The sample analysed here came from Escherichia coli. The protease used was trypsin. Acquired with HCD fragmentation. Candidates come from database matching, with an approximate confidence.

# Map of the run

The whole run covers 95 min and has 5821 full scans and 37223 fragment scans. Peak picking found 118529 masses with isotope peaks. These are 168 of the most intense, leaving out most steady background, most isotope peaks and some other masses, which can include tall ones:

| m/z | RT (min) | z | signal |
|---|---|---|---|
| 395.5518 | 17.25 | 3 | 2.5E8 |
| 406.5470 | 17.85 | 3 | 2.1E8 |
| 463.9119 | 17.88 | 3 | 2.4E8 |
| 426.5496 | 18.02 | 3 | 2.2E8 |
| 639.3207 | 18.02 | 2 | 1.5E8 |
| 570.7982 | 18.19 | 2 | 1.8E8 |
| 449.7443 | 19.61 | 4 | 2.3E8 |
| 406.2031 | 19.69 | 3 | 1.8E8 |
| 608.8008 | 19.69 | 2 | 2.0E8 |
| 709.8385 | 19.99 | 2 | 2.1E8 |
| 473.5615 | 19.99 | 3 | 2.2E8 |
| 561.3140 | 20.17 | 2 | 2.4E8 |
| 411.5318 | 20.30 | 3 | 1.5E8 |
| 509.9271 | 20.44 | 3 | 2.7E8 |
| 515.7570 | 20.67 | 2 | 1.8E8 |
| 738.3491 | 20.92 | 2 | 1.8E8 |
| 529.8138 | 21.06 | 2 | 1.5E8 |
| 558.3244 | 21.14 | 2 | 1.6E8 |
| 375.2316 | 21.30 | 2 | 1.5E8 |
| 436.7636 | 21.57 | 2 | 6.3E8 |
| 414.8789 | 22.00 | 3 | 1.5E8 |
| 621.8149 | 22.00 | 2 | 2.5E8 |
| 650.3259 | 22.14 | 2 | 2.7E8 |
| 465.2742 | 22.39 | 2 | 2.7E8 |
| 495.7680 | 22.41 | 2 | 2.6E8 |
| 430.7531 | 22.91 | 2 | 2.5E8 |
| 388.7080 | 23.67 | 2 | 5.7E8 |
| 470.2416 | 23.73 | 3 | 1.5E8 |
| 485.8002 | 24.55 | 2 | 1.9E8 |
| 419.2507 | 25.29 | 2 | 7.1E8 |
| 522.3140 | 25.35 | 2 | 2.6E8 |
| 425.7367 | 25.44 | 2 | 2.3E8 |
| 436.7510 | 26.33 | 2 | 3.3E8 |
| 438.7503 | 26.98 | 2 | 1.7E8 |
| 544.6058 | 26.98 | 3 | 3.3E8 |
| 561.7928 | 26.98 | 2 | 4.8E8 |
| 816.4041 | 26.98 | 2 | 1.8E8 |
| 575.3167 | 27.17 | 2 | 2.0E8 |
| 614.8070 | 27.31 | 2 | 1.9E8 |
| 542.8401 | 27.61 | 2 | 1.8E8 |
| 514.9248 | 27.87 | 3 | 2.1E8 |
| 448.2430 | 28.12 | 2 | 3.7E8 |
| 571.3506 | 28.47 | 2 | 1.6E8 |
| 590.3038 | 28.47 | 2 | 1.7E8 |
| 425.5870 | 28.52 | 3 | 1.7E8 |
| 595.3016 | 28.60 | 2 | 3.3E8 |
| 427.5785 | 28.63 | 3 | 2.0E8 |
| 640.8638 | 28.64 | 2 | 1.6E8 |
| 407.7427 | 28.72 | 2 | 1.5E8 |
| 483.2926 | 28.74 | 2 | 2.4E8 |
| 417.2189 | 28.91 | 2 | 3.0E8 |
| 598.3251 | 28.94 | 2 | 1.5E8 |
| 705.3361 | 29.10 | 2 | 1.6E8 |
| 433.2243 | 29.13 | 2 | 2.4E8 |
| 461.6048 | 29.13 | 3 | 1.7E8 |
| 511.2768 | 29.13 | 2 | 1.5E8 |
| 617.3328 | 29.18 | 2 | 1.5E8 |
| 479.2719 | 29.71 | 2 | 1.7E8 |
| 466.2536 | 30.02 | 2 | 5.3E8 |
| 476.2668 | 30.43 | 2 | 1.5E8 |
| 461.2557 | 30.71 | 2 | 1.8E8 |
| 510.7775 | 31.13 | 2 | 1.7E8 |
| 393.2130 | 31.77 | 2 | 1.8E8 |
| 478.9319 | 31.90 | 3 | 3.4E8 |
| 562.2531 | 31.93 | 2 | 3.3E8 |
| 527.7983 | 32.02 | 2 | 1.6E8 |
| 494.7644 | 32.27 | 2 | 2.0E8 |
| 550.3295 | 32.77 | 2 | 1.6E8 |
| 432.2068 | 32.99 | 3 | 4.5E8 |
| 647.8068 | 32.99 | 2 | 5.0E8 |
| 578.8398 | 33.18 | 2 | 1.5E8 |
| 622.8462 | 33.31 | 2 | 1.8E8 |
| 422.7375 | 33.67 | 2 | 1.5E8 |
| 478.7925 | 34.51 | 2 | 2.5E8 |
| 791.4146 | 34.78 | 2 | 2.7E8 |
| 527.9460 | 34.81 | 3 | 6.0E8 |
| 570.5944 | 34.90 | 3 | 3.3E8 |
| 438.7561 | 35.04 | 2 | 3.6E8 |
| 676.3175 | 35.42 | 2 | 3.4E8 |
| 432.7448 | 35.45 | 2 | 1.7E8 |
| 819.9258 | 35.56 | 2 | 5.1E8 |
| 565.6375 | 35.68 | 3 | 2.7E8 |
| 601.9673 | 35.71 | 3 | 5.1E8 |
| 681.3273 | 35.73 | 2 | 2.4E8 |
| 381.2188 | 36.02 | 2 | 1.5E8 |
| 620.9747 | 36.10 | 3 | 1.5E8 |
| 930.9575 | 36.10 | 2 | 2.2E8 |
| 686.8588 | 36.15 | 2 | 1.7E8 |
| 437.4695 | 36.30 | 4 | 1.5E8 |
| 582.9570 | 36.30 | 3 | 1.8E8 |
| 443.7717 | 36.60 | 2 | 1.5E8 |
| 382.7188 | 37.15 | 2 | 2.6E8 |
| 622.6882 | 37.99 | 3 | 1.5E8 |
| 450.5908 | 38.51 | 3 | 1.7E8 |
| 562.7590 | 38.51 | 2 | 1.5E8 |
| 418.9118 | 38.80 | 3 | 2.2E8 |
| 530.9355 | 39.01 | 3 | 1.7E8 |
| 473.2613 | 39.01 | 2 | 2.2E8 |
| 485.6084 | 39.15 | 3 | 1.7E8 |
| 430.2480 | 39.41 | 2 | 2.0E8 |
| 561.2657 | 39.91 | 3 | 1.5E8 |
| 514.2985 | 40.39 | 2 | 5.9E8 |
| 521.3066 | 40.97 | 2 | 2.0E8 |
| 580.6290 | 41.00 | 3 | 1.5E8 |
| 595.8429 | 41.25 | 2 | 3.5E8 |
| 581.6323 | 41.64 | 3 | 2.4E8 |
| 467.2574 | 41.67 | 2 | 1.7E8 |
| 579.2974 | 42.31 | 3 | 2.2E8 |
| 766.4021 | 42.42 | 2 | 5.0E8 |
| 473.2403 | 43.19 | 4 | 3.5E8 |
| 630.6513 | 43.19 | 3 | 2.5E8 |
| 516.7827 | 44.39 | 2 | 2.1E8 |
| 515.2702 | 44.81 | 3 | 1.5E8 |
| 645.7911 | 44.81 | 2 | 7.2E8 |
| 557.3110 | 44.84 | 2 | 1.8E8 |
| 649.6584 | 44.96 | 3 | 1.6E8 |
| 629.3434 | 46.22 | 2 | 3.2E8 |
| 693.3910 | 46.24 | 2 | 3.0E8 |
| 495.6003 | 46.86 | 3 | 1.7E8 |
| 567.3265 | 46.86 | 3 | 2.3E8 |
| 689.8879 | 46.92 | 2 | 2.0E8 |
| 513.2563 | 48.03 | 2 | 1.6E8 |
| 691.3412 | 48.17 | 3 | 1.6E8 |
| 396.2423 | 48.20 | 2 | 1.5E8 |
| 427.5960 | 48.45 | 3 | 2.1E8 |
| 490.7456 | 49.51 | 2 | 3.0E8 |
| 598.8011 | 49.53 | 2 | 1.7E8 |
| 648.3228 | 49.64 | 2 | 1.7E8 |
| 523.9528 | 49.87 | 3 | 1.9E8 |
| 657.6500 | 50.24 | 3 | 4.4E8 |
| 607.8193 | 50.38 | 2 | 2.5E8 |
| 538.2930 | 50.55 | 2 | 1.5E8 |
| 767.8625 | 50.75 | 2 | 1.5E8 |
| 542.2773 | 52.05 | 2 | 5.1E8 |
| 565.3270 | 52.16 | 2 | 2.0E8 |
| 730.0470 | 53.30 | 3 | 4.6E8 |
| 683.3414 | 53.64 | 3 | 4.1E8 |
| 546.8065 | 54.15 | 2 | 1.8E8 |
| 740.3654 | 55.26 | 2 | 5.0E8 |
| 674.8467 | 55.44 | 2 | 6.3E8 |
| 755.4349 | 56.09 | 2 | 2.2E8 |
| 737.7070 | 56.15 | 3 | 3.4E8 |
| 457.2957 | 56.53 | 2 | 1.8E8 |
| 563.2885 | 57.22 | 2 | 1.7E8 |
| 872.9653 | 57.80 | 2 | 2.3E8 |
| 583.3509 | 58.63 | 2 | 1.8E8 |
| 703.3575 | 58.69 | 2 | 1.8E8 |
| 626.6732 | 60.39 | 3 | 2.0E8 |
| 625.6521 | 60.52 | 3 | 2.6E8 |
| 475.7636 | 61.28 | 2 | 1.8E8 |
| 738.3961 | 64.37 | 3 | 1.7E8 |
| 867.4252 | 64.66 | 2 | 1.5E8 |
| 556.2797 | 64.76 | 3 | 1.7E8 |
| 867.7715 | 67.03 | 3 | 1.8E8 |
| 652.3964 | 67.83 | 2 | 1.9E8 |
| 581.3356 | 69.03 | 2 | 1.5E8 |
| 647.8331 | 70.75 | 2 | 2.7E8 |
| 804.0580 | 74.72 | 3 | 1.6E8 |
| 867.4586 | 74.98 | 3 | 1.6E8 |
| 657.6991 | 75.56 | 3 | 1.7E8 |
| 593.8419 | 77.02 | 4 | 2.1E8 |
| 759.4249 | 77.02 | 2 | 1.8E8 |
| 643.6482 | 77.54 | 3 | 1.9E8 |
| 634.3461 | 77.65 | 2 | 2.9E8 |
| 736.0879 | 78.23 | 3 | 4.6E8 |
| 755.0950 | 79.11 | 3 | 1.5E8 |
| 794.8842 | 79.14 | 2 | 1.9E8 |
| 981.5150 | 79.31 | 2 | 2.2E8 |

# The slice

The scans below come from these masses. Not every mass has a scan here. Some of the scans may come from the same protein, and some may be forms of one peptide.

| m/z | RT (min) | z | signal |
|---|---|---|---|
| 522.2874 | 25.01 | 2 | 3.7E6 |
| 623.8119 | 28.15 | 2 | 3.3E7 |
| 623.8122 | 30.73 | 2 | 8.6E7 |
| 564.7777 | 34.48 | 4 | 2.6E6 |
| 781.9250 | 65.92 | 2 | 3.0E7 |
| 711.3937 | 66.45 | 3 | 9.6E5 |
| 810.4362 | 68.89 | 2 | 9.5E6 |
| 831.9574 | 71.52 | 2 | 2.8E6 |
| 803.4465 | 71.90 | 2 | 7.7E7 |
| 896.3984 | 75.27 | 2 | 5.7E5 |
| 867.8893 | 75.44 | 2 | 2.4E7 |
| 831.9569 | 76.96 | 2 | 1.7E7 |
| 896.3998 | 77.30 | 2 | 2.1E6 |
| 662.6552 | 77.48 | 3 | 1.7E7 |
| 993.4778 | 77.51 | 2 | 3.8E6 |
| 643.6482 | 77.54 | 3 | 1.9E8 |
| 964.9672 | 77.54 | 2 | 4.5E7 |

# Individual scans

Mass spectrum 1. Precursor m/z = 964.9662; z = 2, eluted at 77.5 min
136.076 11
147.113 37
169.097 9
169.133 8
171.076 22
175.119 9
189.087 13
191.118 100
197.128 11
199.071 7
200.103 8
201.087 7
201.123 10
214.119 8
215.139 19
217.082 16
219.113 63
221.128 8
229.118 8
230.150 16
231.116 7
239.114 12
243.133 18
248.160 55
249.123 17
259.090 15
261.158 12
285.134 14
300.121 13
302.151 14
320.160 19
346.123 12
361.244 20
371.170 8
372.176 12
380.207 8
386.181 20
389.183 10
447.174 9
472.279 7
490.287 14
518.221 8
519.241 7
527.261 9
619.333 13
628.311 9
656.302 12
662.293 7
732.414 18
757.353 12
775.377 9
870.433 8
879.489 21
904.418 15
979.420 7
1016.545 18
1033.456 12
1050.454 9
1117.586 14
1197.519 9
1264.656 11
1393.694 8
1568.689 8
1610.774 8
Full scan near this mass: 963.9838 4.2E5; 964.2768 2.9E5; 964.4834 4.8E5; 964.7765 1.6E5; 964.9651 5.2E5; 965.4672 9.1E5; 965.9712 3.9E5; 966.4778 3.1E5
Candidate sequences:
1. AFTSEEFTHFLEELTK [high]
From: Enolase (eno, P0A6Q1)
Fragment matches: 147.11 y(1), 171.08 internal-TS-H2O, 189.09 internal-TS, 191.12 a(2), 197.13 internal-LT-H2O, 199.07 internal-SE-H2O, 215.14 internal-LT, 217.08 internal-SE, 219.11 b(2), 221.13 internal-FT-CO, 230.15 y(2)-H2O, 239.11 internal-TH, 243.13 internal-LE, 248.16 y(2), 249.12 internal-FT, 259.09 internal-EE, 261.16 internal-FL, 285.13 internal-HF, 302.15 b(3)-H2O, 320.16 b(3), 346.12 internal-SEE, 361.24 y(3), 372.18 internal-LEE, 386.18 internal-FTH, 389.18 b(4)-H2O, 447.17 internal-TSEE, 472.28 y(4)-H2O, 490.29 y(4), 518.22 b(5)-H2O, 519.24 internal-FLEE, 527.26 internal-HFLE, 619.33 y(5), 732.41 y(6), 879.49 y(7), 1016.55 y(8), 1050.45 b(9), 1117.59 y(9), 1197.52 b(10), 1264.66 y(10), 1393.69 y(11), 1568.69 b(13)

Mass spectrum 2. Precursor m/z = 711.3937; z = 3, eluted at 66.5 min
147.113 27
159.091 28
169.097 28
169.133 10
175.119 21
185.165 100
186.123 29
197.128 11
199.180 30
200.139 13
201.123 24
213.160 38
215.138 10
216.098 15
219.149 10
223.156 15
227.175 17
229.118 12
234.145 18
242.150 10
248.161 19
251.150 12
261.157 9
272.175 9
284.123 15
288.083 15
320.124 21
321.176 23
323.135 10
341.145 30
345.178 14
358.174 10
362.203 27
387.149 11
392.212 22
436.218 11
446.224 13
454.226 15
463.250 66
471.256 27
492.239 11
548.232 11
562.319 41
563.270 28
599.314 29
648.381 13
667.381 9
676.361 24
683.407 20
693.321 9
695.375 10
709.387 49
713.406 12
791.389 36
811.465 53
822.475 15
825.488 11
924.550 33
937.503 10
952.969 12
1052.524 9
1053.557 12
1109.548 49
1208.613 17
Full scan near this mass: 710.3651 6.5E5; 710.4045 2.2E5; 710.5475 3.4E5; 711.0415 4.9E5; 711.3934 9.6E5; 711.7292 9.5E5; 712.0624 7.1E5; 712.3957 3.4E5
Candidate sequences:
1. VLGDK[+57.0215]IQLVGDDLFVTNTK [very low]
2. [+57.0215]-VLGDKIQLVGDDLFVTNTK [very low]
3. VLGD[+57.0215]KIQLVGDDLFVTNTK [very low]
Same sequence; the site is what is uncertain.
From: Enolase (eno, P0A6Q1), if the peptide is right
Fragment matches (top candidate): 147.11 y(1), 185.17 a(2), 201.12 internal-VT, 213.16 b(2), 216.10 internal-TN, 229.12 internal-DL, 242.15 internal-IQ, 248.16 y(2), 261.16 internal-LF, 288.08 internal-GDD, 345.18 y(3)-NH3, 358.17 internal-GDK[+57.0215], 362.20 y(3), 387.15 internal-VGDD, 446.22 y(4)-NH3, 463.25 y(4), 471.26 internal-LGDK[+57.0215], 562.32 y(5), 683.41 b(6), 709.39 y(6), 811.47 b(7), 822.48 y(7), 924.55 b(8), 937.50 y(8), 1052.52 y(9), 1109.55 y(10), 1208.61 y(11)

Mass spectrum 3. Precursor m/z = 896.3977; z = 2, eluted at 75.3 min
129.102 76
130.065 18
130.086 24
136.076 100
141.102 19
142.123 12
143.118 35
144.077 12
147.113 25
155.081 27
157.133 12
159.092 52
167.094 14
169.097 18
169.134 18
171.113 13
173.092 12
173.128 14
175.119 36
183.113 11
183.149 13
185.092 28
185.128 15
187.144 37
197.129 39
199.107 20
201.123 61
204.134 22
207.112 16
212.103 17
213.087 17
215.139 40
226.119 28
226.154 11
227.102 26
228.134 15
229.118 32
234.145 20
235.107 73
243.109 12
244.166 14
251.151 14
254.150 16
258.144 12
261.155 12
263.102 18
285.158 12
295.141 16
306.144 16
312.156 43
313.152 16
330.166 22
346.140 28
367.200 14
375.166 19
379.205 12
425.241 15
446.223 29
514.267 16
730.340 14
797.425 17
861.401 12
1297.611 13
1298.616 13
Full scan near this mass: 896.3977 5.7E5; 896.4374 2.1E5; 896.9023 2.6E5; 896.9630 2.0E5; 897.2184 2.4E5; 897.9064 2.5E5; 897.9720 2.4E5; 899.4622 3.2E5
Candidate sequences: unassigned

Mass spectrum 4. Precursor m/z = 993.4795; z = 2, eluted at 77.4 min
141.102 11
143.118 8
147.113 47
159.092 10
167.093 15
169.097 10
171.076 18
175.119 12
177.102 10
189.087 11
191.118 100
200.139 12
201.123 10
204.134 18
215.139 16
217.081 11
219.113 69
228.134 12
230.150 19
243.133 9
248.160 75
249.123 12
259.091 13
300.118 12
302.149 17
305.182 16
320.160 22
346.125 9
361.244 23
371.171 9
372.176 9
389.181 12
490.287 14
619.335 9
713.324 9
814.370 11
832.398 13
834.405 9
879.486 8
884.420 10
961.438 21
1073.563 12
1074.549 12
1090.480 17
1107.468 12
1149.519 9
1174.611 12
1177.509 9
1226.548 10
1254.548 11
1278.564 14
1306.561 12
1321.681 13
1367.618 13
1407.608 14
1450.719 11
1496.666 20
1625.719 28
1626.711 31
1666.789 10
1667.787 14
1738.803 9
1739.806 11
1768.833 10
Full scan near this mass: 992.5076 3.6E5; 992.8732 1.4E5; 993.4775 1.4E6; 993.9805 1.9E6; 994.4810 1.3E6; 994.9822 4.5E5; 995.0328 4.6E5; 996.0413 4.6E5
Relative to scan 1, this peptide measures about 57.03 Da heavier. Recurring here: that scan's b(2), b(3), y(1), y(2), y(3), y(4), y(5) and y(7). Moved by the same mass: scan 1's b(9) to 1107.47, b(10) to 1254.55, b(13) to 1625.72, y(8) to 1073.56, y(9) to 1174.61.
Candidate sequences:
1. AFTSEEFTH[+57.0215]FLEELTK [fairly high]
From: Enolase (eno, P0A6Q1)
Fragment matches: 147.11 y(1), 171.08 internal-TS-H2O, 189.09 internal-TS, 191.12 a(2), 215.14 internal-LT, 217.08 internal-SE, 219.11 b(2), 230.15 y(2)-H2O, 243.13 internal-LE, 248.16 y(2), 249.12 internal-FT, 259.09 internal-EE, 302.15 b(3)-H2O, 320.16 b(3), 346.13 internal-SEE, 361.24 y(3), 372.18 internal-LEE, 389.18 b(4)-H2O, 490.29 y(4), 619.34 y(5), 879.49 y(7), 884.42 y(14)²⁺, 1073.56 y(8), 1107.47 b(9), 1174.61 y(9), 1226.55 a(10), 1254.55 b(10), 1321.68 y(10), 1367.62 b(11), 1450.72 y(11), 1496.67 b(12), 1625.72 b(13), 1626.71 b(13)+i, 1666.79 y(13), 1667.79 y(13)+i, 1738.80 b(14), 1739.81 b(14)+i

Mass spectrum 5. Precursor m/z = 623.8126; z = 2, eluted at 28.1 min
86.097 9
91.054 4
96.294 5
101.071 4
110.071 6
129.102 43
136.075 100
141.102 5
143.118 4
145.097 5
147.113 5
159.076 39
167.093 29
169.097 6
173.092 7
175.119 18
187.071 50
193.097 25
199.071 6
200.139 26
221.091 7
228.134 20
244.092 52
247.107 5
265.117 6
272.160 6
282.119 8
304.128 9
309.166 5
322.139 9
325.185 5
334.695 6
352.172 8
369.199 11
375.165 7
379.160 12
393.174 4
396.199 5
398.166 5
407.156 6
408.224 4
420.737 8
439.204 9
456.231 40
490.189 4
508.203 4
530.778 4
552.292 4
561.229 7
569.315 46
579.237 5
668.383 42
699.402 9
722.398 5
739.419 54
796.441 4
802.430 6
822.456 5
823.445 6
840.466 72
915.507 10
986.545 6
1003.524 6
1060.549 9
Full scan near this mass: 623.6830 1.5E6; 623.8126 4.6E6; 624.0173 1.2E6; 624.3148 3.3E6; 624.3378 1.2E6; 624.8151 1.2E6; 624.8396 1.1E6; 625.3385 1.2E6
Candidate sequences:
1. DAGYTAVISH[+57.0215]R [fairly high]
From: Enolase (eno, P0A6Q1)
Fragment matches: 86.10 L/I immonium, 110.07 H immonium, 136.08 Y immonium, 145.10 internal-TA-CO, 159.08 a(2), 173.09 internal-TA, 175.12 y(1), 187.07 b(2), 193.10 internal-GY-CO, 221.09 internal-GY, 244.09 b(3), 247.11 internal-YT-H2O, 265.12 internal-YT, 272.16 internal-TAV, 282.12 internal-SH[+57.0215], 304.13 internal-GYT-H2O, 322.14 internal-GYT, 334.70 y(5)²⁺, 352.17 y(2)-NH3, 369.20 y(2), 379.16 a(4), 393.17 internal-AGYT, 407.16 b(4), 420.74 y(7)²⁺, 439.20 y(3)-NH3, 456.23 y(3), 490.19 b(5)-H2O, 508.20 b(5), 530.78 y(9)²⁺, 552.29 y(4)-NH3, 561.23 b(6)-H2O, 569.32 y(4), 579.24 b(6), 668.38 y(5), 722.40 y(6)-NH3, 739.42 y(6), 822.46 y(7)-H2O, 823.45 y(7)-NH3, 840.47 y(7), 1003.52 y(8), 1060.55 y(9)

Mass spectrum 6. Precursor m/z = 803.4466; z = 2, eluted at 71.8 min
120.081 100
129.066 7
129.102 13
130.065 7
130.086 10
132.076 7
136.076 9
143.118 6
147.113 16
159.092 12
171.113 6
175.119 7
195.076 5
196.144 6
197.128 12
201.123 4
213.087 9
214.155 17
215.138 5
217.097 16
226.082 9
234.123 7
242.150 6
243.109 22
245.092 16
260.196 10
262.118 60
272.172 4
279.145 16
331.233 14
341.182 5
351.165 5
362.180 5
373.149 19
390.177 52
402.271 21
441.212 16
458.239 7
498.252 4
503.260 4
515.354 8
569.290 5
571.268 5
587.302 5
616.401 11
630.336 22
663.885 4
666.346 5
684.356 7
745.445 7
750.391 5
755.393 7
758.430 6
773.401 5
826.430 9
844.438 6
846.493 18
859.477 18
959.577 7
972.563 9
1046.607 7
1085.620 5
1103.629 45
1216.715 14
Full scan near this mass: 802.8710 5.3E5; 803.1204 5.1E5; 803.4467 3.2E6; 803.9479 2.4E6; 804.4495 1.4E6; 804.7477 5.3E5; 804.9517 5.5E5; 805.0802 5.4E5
Candidate sequences:
1. FNQIGSLTETLAAIK [high]
From: Enolase (eno, P0A6Q1)
Fragment matches: 120.08 F immonium, 129.10 y(1)-H2O, 130.09 y(1)-NH3, 143.12 internal-IG-CO, 147.11 y(1), 171.11 internal-IG, 197.13 internal-LT-H2O, 201.12 internal-SL, 214.16 internal-QI-CO, 215.14 internal-LT, 234.12 a(2), 242.15 internal-QI, 243.11 internal-NQ, 245.09 b(2)-NH3, 260.20 y(2), 262.12 b(2), 331.23 y(3), 362.18 a(3), 373.15 b(3)-NH3, 390.18 b(3), 402.27 y(4), 503.26 b(4), 515.35 y(5), 616.40 y(6), 663.89 y(13)-H2O²⁺, 745.45 y(7), 846.49 y(8), 959.58 y(9), 1046.61 y(10), 1085.62 y(11)-H2O, 1103.63 y(11), 1216.72 y(12)

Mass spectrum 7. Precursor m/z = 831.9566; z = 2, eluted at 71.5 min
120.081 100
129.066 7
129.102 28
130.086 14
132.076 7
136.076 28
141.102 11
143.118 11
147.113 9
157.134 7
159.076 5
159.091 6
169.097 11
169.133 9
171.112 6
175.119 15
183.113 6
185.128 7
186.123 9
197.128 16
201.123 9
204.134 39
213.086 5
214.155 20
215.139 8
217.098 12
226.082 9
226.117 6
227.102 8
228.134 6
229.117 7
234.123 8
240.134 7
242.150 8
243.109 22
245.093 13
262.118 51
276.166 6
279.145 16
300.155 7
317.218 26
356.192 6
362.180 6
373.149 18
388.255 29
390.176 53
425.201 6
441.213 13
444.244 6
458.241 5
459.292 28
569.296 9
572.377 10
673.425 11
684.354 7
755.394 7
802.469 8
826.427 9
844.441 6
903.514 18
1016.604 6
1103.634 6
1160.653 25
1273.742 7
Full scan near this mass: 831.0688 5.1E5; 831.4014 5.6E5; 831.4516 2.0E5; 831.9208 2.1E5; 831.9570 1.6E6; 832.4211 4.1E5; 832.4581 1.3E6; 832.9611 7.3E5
Candidate sequences: unknown

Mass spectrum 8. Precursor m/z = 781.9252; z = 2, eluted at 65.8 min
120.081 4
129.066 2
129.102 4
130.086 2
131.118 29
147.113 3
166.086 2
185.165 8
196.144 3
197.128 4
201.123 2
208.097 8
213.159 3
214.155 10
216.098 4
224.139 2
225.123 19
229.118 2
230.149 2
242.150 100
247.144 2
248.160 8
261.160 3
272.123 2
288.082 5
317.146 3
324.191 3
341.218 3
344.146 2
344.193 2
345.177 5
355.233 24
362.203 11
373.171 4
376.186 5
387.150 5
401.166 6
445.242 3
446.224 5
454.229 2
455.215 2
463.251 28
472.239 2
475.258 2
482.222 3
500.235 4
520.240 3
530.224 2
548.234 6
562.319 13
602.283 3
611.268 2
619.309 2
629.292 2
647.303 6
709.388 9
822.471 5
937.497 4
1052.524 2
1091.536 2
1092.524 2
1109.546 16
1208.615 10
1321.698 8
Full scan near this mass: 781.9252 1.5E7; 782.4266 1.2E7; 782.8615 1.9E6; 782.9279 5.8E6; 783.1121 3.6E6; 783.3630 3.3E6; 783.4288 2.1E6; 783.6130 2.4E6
Candidate sequences:
1. IQLVGDDLFVTNTK [high]
From: Enolase (eno, P0A6Q1)
Fragment matches: 120.08 F immonium, 129.10 y(1)-H2O, 130.09 y(1)-NH3, 147.11 y(1), 185.17 internal-LV-CO, 201.12 internal-VT, 213.16 internal-LV, 214.16 a(2), 216.10 internal-TN, 224.14 b(2)-H2O, 225.12 b(2)-NH3, 229.12 internal-DL, 230.15 y(2)-H2O, 242.15 b(2), 247.14 internal-FV, 248.16 y(2), 261.16 internal-LF, 272.12 internal-VGD, 288.08 internal-GDD, 317.15 internal-TNT, 341.22 internal-QLV, 344.15 internal-DDL, 344.19 y(3)-H2O, 345.18 y(3)-NH3, 355.23 b(3), 362.20 y(3), 376.19 internal-DLF, 387.15 internal-VGDD, 401.17 internal-GDDL, 445.24 y(4)-H2O, 446.22 y(4)-NH3, 463.25 y(4), 475.26 internal-DLFV, 562.32 y(5), 709.39 y(6), 822.47 y(7), 937.50 y(8), 1052.52 y(9), 1091.54 y(10)-H2O, 1092.52 y(10)-NH3, 1109.55 y(10), 1208.62 y(11), 1321.70 y(12)

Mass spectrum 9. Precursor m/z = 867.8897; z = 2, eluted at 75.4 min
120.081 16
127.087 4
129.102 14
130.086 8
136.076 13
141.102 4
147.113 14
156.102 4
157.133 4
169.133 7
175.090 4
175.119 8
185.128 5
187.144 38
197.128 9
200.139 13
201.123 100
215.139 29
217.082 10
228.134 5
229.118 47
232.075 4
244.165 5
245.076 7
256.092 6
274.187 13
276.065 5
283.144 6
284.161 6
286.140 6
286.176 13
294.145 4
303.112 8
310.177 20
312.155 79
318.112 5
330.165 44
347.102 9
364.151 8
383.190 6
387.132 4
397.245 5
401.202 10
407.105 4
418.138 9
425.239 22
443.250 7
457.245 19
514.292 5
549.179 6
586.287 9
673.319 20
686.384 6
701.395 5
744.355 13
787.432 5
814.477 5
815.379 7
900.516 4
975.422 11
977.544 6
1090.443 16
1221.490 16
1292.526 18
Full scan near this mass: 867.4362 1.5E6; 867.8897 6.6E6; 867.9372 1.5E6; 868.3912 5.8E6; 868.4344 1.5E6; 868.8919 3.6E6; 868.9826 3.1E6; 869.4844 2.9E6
Candidate sequences:
1. DITLAMDC[+57.0215]AASEFYK [high]
From: Enolase (eno, P0A6Q1)
Fragment matches: 120.08 F immonium, 129.10 y(1)-H2O, 130.09 y(1)-NH3, 136.08 Y immonium, 147.11 y(1), 157.13 internal-LA-CO, 185.13 internal-LA, 187.14 internal-IT-CO, 197.13 internal-IT-H2O, 201.12 a(2), 215.14 internal-IT, 217.08 internal-SE, 229.12 b(2), 232.08 internal-C[+57.0215]A, 276.07 internal-DC[+57.0215], 286.18 internal-TLA, 303.11 internal-C[+57.0215]AA, 310.18 y(2), 312.16 b(3)-H2O, 318.11 internal-AMD, 330.17 b(3), 347.10 internal-DC[+57.0215]A, 364.15 internal-SEF, 407.11 internal-MDC[+57.0215], 418.14 internal-DC[+57.0215]AA, 425.24 b(4)-H2O, 443.25 b(4), 457.25 y(3), 514.29 b(5), 586.29 y(4), 673.32 y(5), 744.36 y(6), 975.42 y(8), 1090.44 y(9), 1221.49 y(10), 1292.53 y(11)

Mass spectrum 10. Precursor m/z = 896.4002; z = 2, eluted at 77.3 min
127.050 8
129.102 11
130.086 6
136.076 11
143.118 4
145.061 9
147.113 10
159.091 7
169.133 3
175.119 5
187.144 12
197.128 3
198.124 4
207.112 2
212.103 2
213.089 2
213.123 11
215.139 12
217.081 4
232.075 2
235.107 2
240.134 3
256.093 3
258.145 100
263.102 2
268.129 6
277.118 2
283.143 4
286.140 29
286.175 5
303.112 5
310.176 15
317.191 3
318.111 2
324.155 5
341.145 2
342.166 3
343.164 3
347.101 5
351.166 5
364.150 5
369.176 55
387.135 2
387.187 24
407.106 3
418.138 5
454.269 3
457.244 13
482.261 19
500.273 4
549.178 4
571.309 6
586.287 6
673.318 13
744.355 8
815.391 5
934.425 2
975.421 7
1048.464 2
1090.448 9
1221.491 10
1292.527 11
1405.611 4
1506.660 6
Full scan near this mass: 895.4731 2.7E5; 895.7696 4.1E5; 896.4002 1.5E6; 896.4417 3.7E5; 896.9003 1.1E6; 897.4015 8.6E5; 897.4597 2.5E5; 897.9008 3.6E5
Against scan 9, this peptide measures about 57.02 Da heavier. Recurring here: scan 9's y(3), y(4), y(5), y(6), y(8), y(9), y(10) and y(11). Shifted by that mass: scan 9's b(2) to 286.14, b(3) to 387.19, b(4) to 500.27, b(5) to 571.31.
Candidate sequences:
1. [+57.0215]-DITLAMDC[+57.0215]AASEFYK [medium]
2. D[+57.0215]ITLAMDC[+57.0215]AASEFYK [very low]
Same sequence; the site is what is uncertain.
From: Enolase (eno, P0A6Q1), if the peptide is right
Fragment matches (top candidate): 129.10 y(1)-H2O, 130.09 y(1)-NH3, 136.08 Y immonium, 145.06 a(1), 147.11 y(1), 187.14 internal-IT-CO, 197.13 internal-IT-H2O, 215.14 internal-IT, 217.08 internal-SE, 232.08 internal-C[+57.0215]A, 258.15 a(2), 268.13 b(2)-H2O, 277.12 internal-EF, 286.14 b(2), 286.18 internal-TLA, 303.11 internal-C[+57.0215]AA, 310.18 y(2), 318.11 internal-AMD, 347.10 internal-DC[+57.0215]A, 364.15 internal-SEF, 369.18 b(3)-H2O, 387.19 b(3), 407.11 internal-MDC[+57.0215], 418.14 internal-DC[+57.0215]AA, 457.24 y(3), 482.26 b(4)-H2O, 500.27 b(4), 571.31 b(5), 586.29 y(4), 673.32 y(5), 744.36 y(6), 815.39 y(7), 975.42 y(8), 1090.45 y(9), 1221.49 y(10), 1292.53 y(11), 1405.61 y(12), 1506.66 y(13)

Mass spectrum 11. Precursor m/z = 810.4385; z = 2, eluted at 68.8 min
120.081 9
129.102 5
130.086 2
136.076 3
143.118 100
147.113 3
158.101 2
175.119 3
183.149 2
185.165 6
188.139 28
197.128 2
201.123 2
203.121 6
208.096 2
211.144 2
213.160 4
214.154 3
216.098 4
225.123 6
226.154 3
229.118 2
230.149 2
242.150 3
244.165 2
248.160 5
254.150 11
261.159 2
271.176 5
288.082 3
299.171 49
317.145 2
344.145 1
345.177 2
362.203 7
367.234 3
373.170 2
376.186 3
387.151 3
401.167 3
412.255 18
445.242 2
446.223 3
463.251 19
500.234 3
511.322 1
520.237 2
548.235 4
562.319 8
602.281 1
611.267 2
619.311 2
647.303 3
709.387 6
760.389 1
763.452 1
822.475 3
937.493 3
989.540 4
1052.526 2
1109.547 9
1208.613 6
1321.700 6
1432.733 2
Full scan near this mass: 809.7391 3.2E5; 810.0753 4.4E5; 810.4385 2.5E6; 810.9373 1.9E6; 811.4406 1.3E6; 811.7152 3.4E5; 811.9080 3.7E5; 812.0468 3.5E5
Against scan 8, this peptide measures about 57.03 Da heavier. The peaks in common include that scan's y(5), y(6), y(7), y(8), y(9), y(10), y(11) and y(12). Moved by the same mass: scan 8's b(2) to 299.17, b(3) to 412.26.
Candidate sequences:
1. [+57.0215]-IQLVGDDLFVTNTK [medium]
From: Enolase (eno, P0A6Q1), if the peptide is right
Fragment matches: 120.08 F immonium, 129.10 y(1)-H2O, 130.09 y(1)-NH3, 143.12 a(1), 147.11 y(1), 185.17 internal-LV-CO, 201.12 internal-VT, 213.16 internal-LV, 214.15 internal-QL-CO, 216.10 internal-TN, 229.12 internal-DL, 230.15 y(2)-H2O, 242.15 internal-QL, 248.16 y(2), 261.16 internal-LF, 271.18 a(2), 288.08 internal-GDD, 299.17 b(2), 317.15 internal-TNT, 344.15 internal-DDL, 345.18 y(3)-NH3, 362.20 y(3), 376.19 internal-DLF, 387.15 internal-VGDD, 401.17 internal-GDDL, 412.26 b(3), 445.24 y(4)-H2O, 446.22 y(4)-NH3, 463.25 y(4), 511.32 b(4), 562.32 y(5), 709.39 y(6), 822.48 y(7), 937.49 y(8), 1052.53 y(9), 1109.55 y(10), 1208.61 y(11), 1321.70 y(12), 1432.73 y(13)-NH3

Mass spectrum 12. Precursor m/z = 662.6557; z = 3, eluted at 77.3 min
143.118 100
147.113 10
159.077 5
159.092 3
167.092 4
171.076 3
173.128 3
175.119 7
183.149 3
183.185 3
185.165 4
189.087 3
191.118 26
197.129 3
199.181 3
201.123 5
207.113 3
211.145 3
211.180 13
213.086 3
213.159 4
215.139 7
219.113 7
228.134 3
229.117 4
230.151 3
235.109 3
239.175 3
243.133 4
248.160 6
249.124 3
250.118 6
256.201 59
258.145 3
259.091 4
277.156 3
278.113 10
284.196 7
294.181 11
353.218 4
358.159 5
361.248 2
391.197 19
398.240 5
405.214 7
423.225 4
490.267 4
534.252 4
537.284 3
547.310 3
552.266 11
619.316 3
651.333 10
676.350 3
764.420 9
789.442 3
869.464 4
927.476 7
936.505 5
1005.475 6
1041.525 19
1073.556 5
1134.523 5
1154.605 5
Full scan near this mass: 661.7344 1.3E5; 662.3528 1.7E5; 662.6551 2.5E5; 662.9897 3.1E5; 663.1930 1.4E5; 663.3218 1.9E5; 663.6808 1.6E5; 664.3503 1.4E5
Candidate sequences:
1. AFTSEEFTHFLEE[+57.0215]LTK [very low]
From: Enolase (eno, P0A6Q1), if the peptide is right
Fragment matches: 147.11 y(1), 191.12 a(2), 219.11 b(2), 230.15 y(2)-H2O, 248.16 y(2), 361.25 y(3), 537.28 y(8)²⁺, 547.31 y(4), 676.35 y(5), 789.44 y(6), 936.51 y(7), 1073.56 y(8)

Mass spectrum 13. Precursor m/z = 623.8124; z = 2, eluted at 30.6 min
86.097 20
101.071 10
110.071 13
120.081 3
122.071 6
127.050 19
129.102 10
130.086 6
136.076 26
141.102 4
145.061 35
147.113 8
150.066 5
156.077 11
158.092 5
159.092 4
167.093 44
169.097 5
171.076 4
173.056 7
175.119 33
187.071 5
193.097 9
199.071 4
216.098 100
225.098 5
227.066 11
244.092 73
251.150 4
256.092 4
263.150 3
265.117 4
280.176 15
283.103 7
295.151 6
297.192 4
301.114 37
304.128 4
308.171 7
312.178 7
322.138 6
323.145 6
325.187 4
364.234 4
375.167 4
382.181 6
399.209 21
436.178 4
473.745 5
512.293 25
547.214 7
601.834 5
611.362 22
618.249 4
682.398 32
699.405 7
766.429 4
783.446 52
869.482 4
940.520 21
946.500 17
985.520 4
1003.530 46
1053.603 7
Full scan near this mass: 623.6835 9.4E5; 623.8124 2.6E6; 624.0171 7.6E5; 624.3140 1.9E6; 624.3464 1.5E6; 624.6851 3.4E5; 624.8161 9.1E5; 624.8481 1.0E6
Candidate sequences:
1. [+57.0215]-DAGYTAVISHR [medium]
2. D[+57.0215]AGYTAVISHR [very low]
Same sequence; the site is what is uncertain.
From: Enolase (eno, P0A6Q1)
Fragment matches (top candidate): 86.10 L/I immonium, 110.07 H immonium, 136.08 Y immonium, 145.06 a(1), 158.09 y(1)-NH3, 173.06 b(1), 175.12 y(1), 216.10 a(2), 225.10 internal-SH, 244.09 b(2), 265.12 internal-YT, 283.10 b(3)-H2O, 295.15 y(2)-NH3, 301.11 b(3), 304.13 internal-GYT-H2O, 312.18 y(2), 322.14 internal-GYT, 382.18 y(3)-NH3, 399.21 y(3), 512.29 y(4), 547.21 b(5)-H2O, 611.36 y(5), 618.25 b(6)-H2O, 682.40 y(6), 783.45 y(7), 946.50 y(8), 985.52 y(9)-H2O, 1003.53 y(9)

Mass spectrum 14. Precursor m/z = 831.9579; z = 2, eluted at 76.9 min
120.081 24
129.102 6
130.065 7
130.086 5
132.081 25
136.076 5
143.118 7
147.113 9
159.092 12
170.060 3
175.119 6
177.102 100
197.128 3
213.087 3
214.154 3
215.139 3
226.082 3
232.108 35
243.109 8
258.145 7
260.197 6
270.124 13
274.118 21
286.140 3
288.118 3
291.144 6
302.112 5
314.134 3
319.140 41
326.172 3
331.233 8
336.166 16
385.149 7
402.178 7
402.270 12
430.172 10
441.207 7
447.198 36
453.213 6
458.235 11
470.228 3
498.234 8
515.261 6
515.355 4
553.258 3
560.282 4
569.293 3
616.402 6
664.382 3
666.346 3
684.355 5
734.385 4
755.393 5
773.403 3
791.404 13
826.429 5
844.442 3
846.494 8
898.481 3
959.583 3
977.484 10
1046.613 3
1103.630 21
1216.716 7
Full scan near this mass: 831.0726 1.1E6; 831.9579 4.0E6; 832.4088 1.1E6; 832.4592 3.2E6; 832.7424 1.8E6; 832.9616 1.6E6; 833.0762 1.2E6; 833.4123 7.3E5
Against scan 6, this peptide measures about 57.02 Da heavier. Recurring here: scan 6's y(4), y(5), y(6), y(8), y(9), y(10), y(11) and y(12). Moved by the same mass: scan 6's b(2) to 319.14, b(3) to 447.20, b(4) to 560.28.
Candidate sequences:
1. [+57.0215]-FNQIGSLTETLAAIK [medium]
From: Enolase (eno, P0A6Q1), if the peptide is right
Fragment matches: 120.08 F immonium, 129.10 y(1)-H2O, 130.09 y(1)-NH3, 147.11 y(1), 177.10 a(1), 197.13 internal-LT-H2O, 215.14 internal-LT, 243.11 internal-NQ, 258.15 internal-IGS, 260.20 y(2), 291.14 a(2), 302.11 b(2)-NH3, 319.14 b(2), 331.23 y(3), 402.27 y(4), 430.17 b(3)-NH3, 447.20 b(3), 515.36 y(5), 560.28 b(4), 616.40 y(6), 664.38 y(13)-NH3²⁺, 846.49 y(8), 959.58 y(9), 1046.61 y(10), 1103.63 y(11), 1216.72 y(12)

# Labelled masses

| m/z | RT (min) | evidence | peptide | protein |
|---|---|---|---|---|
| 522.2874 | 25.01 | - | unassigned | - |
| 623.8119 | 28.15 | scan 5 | DAGYTAVISH[+57.0215]R | eno |
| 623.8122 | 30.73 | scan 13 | [+57.0215]-DAGYTAVISHR (site uncertain) | eno |
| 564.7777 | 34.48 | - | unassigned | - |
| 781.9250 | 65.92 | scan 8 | IQLVGDDLFVTNTK | eno |
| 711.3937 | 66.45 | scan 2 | VLGDK[+57.0215]IQLVGDDLFVTNTK (only a guess) | eno, if the peptide is right |
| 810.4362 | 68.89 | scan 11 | [+57.0215]-IQLVGDDLFVTNTK (uncertain) | eno, if the peptide is right |
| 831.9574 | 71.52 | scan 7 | unassigned | - |
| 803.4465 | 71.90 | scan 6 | FNQIGSLTETLAAIK | eno |
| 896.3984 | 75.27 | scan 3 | unassigned | - |
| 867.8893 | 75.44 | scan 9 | DITLAMDC[+57.0215]AASEFYK | eno |
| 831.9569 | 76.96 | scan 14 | [+57.0215]-FNQIGSLTETLAAIK (uncertain) | eno, if the peptide is right |
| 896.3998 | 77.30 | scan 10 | [+57.0215]-DITLAMDC[+57.0215]AASEFYK (uncertain) | eno, if the peptide is right |
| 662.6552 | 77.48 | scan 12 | AFTSEEFTHFLEE[+57.0215]LTK (only a guess) | eno, if the peptide is right |
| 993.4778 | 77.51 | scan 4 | AFTSEEFTH[+57.0215]FLEELTK | eno |
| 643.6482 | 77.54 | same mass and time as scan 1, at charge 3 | AFTSEEFTHFLEELTK | eno |
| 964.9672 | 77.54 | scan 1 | AFTSEEFTHFLEELTK | eno |

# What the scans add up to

- Scans 1, 4, 5, 6, 8, 9 and 13: 5 peptides of Enolase (eno, P0A6Q1). These scans cover residues 240-254, 267-282, 312-325, 343-357 and 361-371 of its 432 residues. Scans 2, 10, 11, 12 and 14 may belong here too.